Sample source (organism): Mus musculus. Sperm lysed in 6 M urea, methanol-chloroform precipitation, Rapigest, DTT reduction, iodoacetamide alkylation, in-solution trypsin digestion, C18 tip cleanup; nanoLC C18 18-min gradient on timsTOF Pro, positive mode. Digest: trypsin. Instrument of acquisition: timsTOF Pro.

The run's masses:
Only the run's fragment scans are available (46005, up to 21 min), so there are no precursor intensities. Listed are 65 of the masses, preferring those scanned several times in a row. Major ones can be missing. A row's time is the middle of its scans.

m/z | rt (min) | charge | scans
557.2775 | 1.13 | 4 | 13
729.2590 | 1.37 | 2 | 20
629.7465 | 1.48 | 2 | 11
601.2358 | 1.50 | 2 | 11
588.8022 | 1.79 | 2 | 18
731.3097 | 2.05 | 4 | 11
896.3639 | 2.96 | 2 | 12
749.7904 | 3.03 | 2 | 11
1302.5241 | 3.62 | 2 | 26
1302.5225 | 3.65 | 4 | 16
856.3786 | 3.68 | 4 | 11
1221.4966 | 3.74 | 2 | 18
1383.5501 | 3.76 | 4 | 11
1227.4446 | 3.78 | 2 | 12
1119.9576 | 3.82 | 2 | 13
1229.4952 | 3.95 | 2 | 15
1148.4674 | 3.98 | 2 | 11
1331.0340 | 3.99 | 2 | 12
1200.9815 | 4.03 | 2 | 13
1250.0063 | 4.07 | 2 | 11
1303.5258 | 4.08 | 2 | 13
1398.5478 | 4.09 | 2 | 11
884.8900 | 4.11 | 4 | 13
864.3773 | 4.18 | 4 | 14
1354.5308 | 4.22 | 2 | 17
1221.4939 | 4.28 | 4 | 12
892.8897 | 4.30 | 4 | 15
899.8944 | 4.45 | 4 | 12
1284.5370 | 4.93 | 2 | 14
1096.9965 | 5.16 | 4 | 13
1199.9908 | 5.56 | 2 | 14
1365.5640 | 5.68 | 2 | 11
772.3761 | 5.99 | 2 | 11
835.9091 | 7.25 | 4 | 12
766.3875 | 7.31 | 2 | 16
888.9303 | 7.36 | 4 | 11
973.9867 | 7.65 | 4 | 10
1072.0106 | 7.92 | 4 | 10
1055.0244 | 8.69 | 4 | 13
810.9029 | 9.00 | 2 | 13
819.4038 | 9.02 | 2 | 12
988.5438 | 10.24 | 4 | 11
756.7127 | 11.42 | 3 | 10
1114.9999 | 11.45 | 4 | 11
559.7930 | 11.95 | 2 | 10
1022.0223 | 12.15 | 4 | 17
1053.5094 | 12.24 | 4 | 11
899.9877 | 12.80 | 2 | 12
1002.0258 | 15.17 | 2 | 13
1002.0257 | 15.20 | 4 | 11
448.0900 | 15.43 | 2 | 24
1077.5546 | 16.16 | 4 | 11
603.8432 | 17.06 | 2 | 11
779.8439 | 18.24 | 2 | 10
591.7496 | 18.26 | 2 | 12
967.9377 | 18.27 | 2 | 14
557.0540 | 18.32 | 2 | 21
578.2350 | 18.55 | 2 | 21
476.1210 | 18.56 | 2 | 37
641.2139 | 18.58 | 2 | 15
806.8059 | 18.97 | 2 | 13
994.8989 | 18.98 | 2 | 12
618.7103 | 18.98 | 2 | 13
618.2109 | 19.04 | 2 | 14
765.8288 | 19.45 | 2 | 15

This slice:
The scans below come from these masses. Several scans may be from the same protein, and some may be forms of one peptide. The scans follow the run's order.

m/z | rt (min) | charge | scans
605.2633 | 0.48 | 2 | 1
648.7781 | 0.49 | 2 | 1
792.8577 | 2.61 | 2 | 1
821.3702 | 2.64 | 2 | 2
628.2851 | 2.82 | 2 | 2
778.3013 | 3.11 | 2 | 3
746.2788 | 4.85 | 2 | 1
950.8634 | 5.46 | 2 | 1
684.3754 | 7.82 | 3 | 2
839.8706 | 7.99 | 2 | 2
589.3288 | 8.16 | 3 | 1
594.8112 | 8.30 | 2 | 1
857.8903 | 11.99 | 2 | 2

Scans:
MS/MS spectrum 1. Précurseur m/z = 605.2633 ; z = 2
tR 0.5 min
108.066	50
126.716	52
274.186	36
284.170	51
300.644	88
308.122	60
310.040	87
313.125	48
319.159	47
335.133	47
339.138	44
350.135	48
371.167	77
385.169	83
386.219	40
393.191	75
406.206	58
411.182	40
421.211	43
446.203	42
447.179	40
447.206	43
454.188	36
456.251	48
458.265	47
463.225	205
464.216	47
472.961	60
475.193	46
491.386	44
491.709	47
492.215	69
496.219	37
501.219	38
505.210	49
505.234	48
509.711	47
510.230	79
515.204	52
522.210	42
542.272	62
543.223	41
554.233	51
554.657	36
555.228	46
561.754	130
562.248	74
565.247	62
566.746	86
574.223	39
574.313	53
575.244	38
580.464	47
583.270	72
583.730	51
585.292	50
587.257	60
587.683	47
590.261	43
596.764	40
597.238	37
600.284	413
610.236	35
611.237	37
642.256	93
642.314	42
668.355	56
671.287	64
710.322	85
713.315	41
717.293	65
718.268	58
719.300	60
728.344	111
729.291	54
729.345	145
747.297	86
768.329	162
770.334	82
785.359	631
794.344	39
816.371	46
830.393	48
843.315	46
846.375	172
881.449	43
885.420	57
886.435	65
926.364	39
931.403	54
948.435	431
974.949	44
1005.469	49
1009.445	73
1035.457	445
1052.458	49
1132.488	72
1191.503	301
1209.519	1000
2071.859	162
Annotated peaks: 406.21 y4; 463.23 y5 +G; 600.28 y6 +H; 300.64 y6++; 728.34 y7 +Q; 785.36 y8 +G; 393.19 y8++; 948.44 y9 +Y; 1035.46 y10 +S; 561.75 y11++ +S; 610.24 b6; 747.30 b7 +H; 446.20 y5-NH3; 710.32 y7-H2O; 768.33 y8-NH3; 931.40 y9-NH3; 509.71 y10-NH3++; 729.29 b7-H2O; 596.76 parent-NH3++; 1209.52 parent; 308.12 int(SYG); 339.14 int(HGSG)
Proposed peptide: SSSYGQHGSGSR
Assignment confidence: firm, 99%
Not ruled out: -
Protein: Hornerin (HRNR, Q86YZ3, Homo sapiens), a common contaminant

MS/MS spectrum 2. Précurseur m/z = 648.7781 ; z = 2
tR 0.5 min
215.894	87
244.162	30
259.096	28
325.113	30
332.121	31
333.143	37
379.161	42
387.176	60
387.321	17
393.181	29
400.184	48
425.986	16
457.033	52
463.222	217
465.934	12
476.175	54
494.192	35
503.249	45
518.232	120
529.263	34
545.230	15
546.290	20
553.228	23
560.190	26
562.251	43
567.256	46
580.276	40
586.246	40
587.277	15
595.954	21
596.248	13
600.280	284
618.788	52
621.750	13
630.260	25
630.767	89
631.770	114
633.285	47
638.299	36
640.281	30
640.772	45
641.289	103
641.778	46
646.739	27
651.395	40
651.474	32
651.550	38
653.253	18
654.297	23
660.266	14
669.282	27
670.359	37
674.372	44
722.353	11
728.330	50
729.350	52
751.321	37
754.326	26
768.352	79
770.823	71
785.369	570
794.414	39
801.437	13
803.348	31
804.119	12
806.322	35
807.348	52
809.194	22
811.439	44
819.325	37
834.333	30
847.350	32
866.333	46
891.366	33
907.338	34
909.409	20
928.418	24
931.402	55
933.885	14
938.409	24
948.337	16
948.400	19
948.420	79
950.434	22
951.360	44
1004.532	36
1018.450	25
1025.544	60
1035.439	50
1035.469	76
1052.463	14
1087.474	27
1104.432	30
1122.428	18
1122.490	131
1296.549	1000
Relative to scan 1, the neutral mass is about 87.03 Da heavier. The peaks in common include that scan's y5, y6, y7, y8, y8++, y9 and y10. Moved by the same mass: scan 1's b7 to 834.33 (b8 here).
Annotated peaks: 463.22 y5; 600.28 y6 +H; 728.33 y7 +Q; 785.37 y8 +G; 393.18 y8++; 948.42 y9 +Y; 1035.47 y10 +S; 518.23 y10++; 1122.49 y11 +S; 834.33 b8; 891.37 b9 +G; 1122.43 b12 +SGS; 768.35 y8-NH3; 931.40 y9-NH3; 1018.45 y10-NH3; 553.23 y11-NH3++; 596.25 y12-H2O++; 494.19 b5-H2O; 1104.43 b12-H2O; 640.28 parent-NH3++; 1296.55 parent
Proposed peptide: SSSSYGQHGSGSR
Assignment confidence: firm, 99%
Not ruled out: -
Protein: Hornerin (HRNR, Q86YZ3, Homo sapiens), a common contaminant

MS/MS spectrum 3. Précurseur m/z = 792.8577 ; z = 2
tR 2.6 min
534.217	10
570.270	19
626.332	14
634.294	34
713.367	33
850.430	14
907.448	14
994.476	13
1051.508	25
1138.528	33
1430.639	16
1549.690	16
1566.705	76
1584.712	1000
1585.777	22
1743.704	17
Annotated peaks: 626.33 y6; 713.37 y7 +S; 850.43 y8 +H; 907.45 y9 +G; 994.48 y10 +S; 1051.51 y11 +G; 1138.53 y12 +S; 634.29 y13++ +E; 1430.64 y14 +Y; 534.22 b5; 1584.71 parent
Proposed peptide: GPYESGSGHSSGLGHR
Assignment confidence: firm, 99%
Not ruled out: -
Protein: Hornerin (HRNR, Q86YZ3, Homo sapiens), a common contaminant

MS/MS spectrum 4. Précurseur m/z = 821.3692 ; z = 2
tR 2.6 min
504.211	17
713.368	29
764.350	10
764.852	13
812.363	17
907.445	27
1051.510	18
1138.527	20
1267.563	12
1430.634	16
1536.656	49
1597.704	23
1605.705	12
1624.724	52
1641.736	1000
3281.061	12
Annotated peaks: 713.37 y7; 907.45 y9 +GH; 1051.51 y11 +GS; 1138.53 y12 +S; 1267.56 y13 +E; 1430.63 y14 +Y; 764.35 y15++ +P; 504.21 b4; 812.36 parent-H2O++; 1641.74 parent; 764.85 y15++ M+1
Proposed peptide: (cam)-GPYESGSGHSSGLGHR
Assignment confidence: tentative, 40%
Not ruled out: none of these, tentative, 60%
Protein: Hornerin (HRNR, Q86YZ3, Homo sapiens), a common contaminant, if the peptide is right

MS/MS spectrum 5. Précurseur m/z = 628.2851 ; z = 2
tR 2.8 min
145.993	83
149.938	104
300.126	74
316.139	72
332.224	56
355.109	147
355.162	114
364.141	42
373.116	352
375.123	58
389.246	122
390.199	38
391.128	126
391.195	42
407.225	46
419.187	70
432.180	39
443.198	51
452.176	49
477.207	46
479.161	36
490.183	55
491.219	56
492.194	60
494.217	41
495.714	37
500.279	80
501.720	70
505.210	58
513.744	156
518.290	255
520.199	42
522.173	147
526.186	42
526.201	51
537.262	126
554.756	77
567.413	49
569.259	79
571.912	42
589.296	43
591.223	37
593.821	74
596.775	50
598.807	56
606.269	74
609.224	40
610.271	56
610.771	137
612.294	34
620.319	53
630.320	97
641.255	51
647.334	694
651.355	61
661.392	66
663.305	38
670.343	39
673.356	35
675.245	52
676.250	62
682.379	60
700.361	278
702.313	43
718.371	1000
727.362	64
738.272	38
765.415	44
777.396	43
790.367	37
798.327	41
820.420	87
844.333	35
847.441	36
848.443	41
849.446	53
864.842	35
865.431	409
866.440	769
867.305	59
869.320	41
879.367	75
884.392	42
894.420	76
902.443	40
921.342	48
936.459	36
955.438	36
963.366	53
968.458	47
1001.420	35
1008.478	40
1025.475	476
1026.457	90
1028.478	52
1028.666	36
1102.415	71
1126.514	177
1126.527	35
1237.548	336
Annotated peaks: 332.22 y2 +K(cam)K; 389.25 y3 +G; 518.29 y4 +E; 647.33 y5 +E; 718.37 y6 +A; 865.43 y7 +F; 1025.48 y8 +C(cam); 1126.51 y9 +T; 391.13 b3 +ETC(cam); 609.22 b5 +FA; 738.27 b6 +E; 867.31 b7 +E; 500.28 y4-H2O; 630.32 y5-NH3; 700.36 y6-H2O; 847.44 y7-H2O; 554.76 y9-H2O++; 373.12 b3-H2O; 591.22 b5-H2O
Proposed peptide: ETC(cam)FAEEGK(cam)K
Assignment confidence: fair, 65%
Not ruled out: ETC(cam)FAEEGKK(cam), speculative, 5%; none of these, speculative, 30%
The site of the modification is ambiguous.
Protein: Albumin (ALB, P02768, Homo sapiens), a common contaminant, if the peptide is right

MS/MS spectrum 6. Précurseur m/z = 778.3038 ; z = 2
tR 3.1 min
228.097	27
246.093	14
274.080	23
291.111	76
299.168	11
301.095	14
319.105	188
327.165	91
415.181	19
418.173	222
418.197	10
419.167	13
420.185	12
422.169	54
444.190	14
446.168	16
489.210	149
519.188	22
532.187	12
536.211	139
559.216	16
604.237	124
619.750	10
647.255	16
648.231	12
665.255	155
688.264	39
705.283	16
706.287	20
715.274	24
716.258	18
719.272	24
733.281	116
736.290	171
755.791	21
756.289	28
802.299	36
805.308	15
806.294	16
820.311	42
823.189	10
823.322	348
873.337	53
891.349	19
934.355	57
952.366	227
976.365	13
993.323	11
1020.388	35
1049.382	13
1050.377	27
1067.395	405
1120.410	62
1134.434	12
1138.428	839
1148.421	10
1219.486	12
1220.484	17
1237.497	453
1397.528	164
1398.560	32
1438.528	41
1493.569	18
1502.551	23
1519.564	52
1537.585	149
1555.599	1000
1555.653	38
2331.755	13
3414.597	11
Annotated peaks: 422.17 y3 +C(cam)DK; 536.21 y4 +N; 665.26 y5 +E; 736.29 y6 +A; 823.32 y7 +S; 952.37 y8 +E; 1067.40 y9 +D; 1138.43 y10 +A; 1237.50 y11 +V; 1397.53 y12 +C(cam); 319.11 b2 +(cam)-TC(cam); 418.17 b3 +V; 489.21 b4 +A; 604.24 b5 +D; 733.28 b6 +E; 820.31 b7 +S; 891.35 b8 +A; 1020.39 b9 +E; 1134.43 b10 +N; 519.19 y4-NH3; 648.23 y5-NH3; 805.31 y7-H2O; 806.29 y7-NH3; 934.36 y8-H2O; 1049.38 y9-H2O; 1120.41 y10-H2O; 1219.49 y11-H2O; 301.10 b2-H2O; 715.27 b6-H2O; 802.30 b7-H2O; 873.34 b8-H2O; 291.11 a2; 705.28 a6; 1555.60 parent; 415.18 int(VADE); 446.17 int(C(cam)VAD); 1220.48 y11-H2O M+1
Proposed peptide: (cam)-TC(cam)VADESAENC(cam)DK
Assignment confidence: good, 90%
Not ruled out: -
Protein: Albumin (ALB, P02768, Homo sapiens), a common contaminant

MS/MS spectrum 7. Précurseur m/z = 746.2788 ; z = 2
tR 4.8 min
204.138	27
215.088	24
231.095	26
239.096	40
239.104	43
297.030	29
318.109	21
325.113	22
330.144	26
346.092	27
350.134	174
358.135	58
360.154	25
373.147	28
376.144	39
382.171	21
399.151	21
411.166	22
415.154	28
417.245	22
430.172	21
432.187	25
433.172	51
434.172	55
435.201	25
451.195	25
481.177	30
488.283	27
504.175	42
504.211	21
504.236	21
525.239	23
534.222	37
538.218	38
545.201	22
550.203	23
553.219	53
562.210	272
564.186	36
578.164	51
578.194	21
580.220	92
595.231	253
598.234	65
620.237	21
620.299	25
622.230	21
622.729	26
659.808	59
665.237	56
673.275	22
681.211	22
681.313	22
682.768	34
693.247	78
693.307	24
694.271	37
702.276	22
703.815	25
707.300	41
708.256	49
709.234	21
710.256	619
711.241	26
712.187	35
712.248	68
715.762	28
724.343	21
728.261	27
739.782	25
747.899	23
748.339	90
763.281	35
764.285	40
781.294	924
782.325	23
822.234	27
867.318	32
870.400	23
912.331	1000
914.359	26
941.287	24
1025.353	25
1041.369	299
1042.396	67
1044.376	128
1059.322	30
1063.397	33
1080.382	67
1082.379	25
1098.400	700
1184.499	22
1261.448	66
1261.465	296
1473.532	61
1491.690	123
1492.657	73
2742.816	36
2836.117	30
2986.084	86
Annotated peaks: 435.20 y3 +C(cam)AK(cam); 595.23 y4 +C(cam); 710.26 y5 +D; 781.29 y6 +A; 912.33 y7 +M; 1041.37 y8 +E; 1098.40 y9 +G; 1261.47 y10 +Y; 231.10 b2 +ET; 580.22 b5 +YGE; 763.28 y6-H2O; 1080.38 y9-H2O; 622.23 y10-H2O++; 622.73 y10-NH3++; 376.14 b3-H2O; 433.17 b4-H2O; 562.21 b5-H2O; 693.25 b6-H2O; 764.29 b7-H2O; 318.11 int(GEM); 350.13 int(YGE); 481.18 int(YGEM)
Proposed peptide: ETYGEMADC(cam)C(cam)AK(cam)
Assignment confidence: fair, 65%
Not ruled out: none of these, speculative, 35%
Protein: Albumin (ALB, P02768, Homo sapiens), a common contaminant, if the peptide is right

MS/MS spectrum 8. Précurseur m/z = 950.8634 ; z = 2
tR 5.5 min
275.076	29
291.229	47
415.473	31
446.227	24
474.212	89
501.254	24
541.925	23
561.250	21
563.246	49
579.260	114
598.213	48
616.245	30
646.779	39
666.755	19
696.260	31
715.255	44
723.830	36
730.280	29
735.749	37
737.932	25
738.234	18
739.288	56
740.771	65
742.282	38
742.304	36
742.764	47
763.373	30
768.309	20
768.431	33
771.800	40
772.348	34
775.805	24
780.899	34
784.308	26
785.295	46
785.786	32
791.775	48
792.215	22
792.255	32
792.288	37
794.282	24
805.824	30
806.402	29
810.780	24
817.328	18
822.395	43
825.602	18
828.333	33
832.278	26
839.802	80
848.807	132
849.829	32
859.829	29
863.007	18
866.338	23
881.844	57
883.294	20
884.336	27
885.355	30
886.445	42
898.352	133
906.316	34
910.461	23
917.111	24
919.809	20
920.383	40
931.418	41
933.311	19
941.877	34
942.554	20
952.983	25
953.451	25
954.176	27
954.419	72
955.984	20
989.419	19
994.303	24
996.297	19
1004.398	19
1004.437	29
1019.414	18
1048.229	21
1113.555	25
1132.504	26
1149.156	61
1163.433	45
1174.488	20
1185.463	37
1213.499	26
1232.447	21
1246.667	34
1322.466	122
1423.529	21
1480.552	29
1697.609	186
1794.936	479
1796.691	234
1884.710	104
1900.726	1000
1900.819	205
Annotated peaks: 579.26 y6; 739.29 y7 +C(cam); 275.08 b2 +NC(cam); 792.29 b7; 1322.47 b11; 1423.53 b12 +T; 1480.55 b13 +G; 740.77 b13++; 848.81 b15++ +SE; 898.35 b16++ +V; 561.25 y6-H2O; 839.80 b15-H2O++; 941.88 parent-H2O++; 1900.73 parent
Proposed peptide: NC(cam)GGDC(cam)KPC(cam)IC(cam)TGSEVS
Assignment confidence: firm, 99%
Not ruled out: -

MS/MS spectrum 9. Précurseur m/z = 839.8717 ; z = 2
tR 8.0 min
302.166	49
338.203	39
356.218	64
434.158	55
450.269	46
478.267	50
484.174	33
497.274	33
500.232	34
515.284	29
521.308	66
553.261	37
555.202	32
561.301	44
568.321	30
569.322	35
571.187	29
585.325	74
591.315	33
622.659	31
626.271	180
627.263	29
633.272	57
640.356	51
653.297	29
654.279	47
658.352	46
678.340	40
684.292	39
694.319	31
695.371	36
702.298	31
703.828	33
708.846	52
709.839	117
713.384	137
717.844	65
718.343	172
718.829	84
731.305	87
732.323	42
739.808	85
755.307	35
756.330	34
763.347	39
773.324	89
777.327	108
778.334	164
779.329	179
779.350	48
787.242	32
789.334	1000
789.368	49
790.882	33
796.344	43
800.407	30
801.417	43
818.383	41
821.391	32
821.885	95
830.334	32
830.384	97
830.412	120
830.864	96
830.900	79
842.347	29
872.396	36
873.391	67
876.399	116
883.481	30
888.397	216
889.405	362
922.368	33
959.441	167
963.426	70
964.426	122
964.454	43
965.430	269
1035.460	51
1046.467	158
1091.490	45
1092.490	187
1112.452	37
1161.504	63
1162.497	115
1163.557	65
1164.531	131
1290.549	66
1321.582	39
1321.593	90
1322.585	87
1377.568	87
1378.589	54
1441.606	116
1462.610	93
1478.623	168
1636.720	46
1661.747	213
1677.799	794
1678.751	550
Annotated peaks: 626.27 y5; 789.33 y6 +Y; 888.40 y7 +V; 959.44 y8 +A; 1046.47 y9 +S; 1161.50 y10 +D; 1290.55 y11 +E; 1377.57 y12 +S; 1478.62 y13 +T; 739.81 y13++; 796.34 y14++ +L; 302.17 b3 +SLT; 633.27 b6 +SED; 731.31 y13-NH3++; 500.23 b5-H2O; 702.30 b7-H2O; 773.32 b8-H2O; 872.40 b9-H2O; 1035.46 b10-H2O; 830.86 parent-H2O++
Proposed peptide: SLTSEDSAVYYC(cam)AGR
Assignment confidence: firm, 99%
Not ruled out: -
Protein: a variant or close relative of MAb 31C6 heavy chain (HC, A0A0B6VMB2)
Further peaks fit a co-eluting peptide: EILGTAQSVGC(cam)NVDGR/2 at m/z 838.40, with 356.22 b3; 585.33 b6; 713.38 b7; 777.33 y7; 876.40 y8; 963.43 y9; 1091.49 y10

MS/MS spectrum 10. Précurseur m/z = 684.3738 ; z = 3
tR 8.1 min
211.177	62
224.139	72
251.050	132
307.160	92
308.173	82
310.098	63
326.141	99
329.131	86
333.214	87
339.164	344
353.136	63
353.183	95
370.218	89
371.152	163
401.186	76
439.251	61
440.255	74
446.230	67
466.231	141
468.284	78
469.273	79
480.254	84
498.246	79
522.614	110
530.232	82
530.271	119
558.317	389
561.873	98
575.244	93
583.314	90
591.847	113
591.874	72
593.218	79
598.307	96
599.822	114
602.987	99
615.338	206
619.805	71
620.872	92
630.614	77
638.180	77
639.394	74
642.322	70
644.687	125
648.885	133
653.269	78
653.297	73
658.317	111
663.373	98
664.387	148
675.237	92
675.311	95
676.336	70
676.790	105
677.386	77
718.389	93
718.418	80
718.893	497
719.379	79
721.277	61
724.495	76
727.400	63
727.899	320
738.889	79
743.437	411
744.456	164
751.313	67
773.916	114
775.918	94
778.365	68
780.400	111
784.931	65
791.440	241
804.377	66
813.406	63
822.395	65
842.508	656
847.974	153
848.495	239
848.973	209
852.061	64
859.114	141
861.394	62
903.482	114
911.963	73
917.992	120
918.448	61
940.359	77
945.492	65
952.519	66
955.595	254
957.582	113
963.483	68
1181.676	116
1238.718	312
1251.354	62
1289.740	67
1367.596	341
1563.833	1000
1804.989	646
Annotated peaks: 333.21 y3 +SVK; 558.32 y6 +PGA; 743.44 y7 +K(cam); 842.51 y8 +V; 955.60 y9 +L; 1181.68 y11 +PE; 1238.72 y12 +G; 663.37 y13++ +S; 727.40 y14++ +Q; 791.44 y15++ +Q; 847.97 y16++ +L; 813.41 b7; 903.48 b17++; 718.39 y14-H2O++; 718.89 y14-NH3++; 1563.83 y15-H2O; 1804.99 y17-H2O; 952.52 y18-H2O++; 339.16 b3-H2O; 738.89 b13-NH3++; 439.25 int(PELV); 469.27 int(VQLQ)
Proposed peptide: EVQLQQSGPELVK(cam)PGASVK
Assignment confidence: fair, 70%
Not ruled out: none of these, speculative, 30%
Protein: Ig heavy chain V region 108A (Igh-VJ558, P01758) (or a close relative), if the peptide is right

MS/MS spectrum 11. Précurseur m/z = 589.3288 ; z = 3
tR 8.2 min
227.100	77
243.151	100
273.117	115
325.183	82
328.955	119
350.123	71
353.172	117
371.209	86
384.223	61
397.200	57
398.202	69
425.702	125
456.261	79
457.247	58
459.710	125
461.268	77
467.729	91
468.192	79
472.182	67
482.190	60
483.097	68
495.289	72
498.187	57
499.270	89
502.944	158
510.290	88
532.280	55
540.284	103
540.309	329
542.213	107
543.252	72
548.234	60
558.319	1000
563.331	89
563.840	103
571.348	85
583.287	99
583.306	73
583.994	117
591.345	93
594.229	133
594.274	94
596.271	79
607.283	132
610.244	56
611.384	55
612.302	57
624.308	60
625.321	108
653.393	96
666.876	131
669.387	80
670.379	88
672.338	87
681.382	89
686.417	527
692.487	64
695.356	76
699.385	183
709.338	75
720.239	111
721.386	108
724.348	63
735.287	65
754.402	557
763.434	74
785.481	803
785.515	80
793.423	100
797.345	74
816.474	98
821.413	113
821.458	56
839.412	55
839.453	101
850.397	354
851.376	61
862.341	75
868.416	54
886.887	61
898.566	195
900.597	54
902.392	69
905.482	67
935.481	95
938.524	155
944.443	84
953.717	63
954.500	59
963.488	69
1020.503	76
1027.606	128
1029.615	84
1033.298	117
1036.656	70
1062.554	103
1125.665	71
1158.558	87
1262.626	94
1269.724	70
Annotated peaks: 461.27 y5; 558.32 y6 +P; 686.42 y7 +K; 785.48 y8 +V; 898.57 y9 +L; 1027.61 y10 +E; 591.35 y12++ +GP; 868.42 b8; 540.31 y6-H2O; 669.39 y7-NH3; 754.40 y15-NH3++; 624.31 b6-H2O; 850.40 b8-H2O; 851.38 b8-NH3; 963.49 b9-H2O; 1062.55 b10-H2O; 273.12 int(QSG)
Proposed peptide: QLQQSGPELVKPGASVK
Assignment confidence: good, 90%
Not ruled out: -
Protein: Ig heavy chain V region 108A (Igh-VJ558, P01758) (or a close relative)

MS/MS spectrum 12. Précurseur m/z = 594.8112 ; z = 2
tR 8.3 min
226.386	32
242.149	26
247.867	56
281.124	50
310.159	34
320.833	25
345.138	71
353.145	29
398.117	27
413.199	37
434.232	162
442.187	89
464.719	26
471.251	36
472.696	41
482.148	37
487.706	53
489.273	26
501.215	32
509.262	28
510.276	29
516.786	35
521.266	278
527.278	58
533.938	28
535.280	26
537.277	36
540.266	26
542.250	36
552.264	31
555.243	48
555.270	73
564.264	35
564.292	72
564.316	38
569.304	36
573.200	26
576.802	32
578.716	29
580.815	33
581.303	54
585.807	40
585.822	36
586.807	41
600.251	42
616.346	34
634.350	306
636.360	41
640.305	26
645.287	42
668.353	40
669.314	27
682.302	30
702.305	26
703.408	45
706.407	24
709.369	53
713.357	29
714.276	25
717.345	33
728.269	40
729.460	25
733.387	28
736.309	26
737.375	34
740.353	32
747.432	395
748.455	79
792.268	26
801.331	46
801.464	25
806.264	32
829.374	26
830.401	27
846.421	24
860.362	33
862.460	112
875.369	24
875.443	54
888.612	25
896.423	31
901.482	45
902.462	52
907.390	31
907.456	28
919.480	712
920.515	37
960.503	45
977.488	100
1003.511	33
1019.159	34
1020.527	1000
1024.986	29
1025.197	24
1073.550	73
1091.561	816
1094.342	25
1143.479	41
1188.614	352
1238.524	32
Annotated peaks: 434.23 y4; 521.27 y5 +S; 634.35 y6 +L; 747.43 y7 +L; 862.46 y8 +D; 919.48 y9 +G; 1020.53 y10 +T; 1091.56 y11 +A; 442.19 b5; 555.27 b6 +L; 668.35 b7 +L; 616.35 y6-H2O; 902.46 y9-NH3; 1003.51 y10-NH3; 1073.55 y11-H2O; 537.28 y11-H2O++; 737.38 b8-H2O; 242.15 a3; 527.28 a6; 585.81 parent-H2O++; 1188.61 parent; 345.14 int(ATGD)
Proposed peptide: PATGDLLSTGTR
Assignment confidence: firm, 99%
Not ruled out: -

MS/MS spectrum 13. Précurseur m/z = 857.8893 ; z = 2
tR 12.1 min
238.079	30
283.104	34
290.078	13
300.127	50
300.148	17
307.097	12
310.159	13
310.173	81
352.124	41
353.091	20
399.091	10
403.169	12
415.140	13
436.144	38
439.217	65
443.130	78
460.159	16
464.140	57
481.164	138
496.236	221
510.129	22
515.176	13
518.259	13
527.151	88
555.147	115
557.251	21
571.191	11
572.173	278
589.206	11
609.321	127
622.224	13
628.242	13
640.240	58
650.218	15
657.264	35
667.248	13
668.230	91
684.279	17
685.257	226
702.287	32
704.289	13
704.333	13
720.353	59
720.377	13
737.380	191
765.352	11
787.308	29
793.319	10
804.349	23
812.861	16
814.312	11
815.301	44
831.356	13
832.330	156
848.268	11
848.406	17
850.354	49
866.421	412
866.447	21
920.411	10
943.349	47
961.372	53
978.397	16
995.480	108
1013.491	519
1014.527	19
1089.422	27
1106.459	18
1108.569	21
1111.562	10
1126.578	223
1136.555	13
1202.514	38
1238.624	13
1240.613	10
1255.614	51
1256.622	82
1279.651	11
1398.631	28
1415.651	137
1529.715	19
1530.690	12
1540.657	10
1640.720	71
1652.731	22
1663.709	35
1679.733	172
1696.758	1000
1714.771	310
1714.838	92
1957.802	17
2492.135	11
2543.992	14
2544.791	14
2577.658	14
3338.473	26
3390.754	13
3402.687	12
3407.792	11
Annotated peaks: none made
Proposed peptide: none found

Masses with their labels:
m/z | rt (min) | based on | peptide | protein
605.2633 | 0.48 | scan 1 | SSSYGQHGSGSR | HRNR of Homo sapiens, a contaminant
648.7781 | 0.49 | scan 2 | SSSSYGQHGSGSR | HRNR of Homo sapiens, a contaminant
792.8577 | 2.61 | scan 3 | GPYESGSGHSSGLGHR | HRNR of Homo sapiens, a contaminant
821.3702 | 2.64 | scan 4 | (cam)-GPYESGSGHSSGLGHR (only a guess) | HRNR of Homo sapiens, a contaminant, if the peptide is right
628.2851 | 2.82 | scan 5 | ETC(cam)FAEEGK(cam)K (uncertain) | ALB of Homo sapiens, a contaminant, if the peptide is right
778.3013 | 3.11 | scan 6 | (cam)-TC(cam)VADESAENC(cam)DK | ALB of Homo sapiens, a contaminant
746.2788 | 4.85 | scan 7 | ETYGEMADC(cam)C(cam)AK(cam) (uncertain) | ALB of Homo sapiens, a contaminant, if the peptide is right
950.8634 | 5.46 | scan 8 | NC(cam)GGDC(cam)KPC(cam)IC(cam)TGSEVS | -
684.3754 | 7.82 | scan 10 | EVQLQQSGPELVK(cam)PGASVK (uncertain) | Igh-VJ558 (or a close relative), if the peptide is right
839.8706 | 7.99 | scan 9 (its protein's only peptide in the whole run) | SLTSEDSAVYYC(cam)AGR | a variant or close relative of MAb 31C6 heavy chain (A0A0B6VMB2) (rests on one peptide)
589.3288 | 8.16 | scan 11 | QLQQSGPELVKPGASVK | Igh-VJ558 (or a close relative)
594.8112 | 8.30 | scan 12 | PATGDLLSTGTR | -
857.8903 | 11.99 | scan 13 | unknown | -

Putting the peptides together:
- Scans 1, 2 and 3: 3 peptides of Hornerin (HRNR, Q86YZ3, Homo sapiens), a common contaminant. These scans cover residues 279-291 and 1038-1053 of its 2850 residues. Scan 4 may belong here too.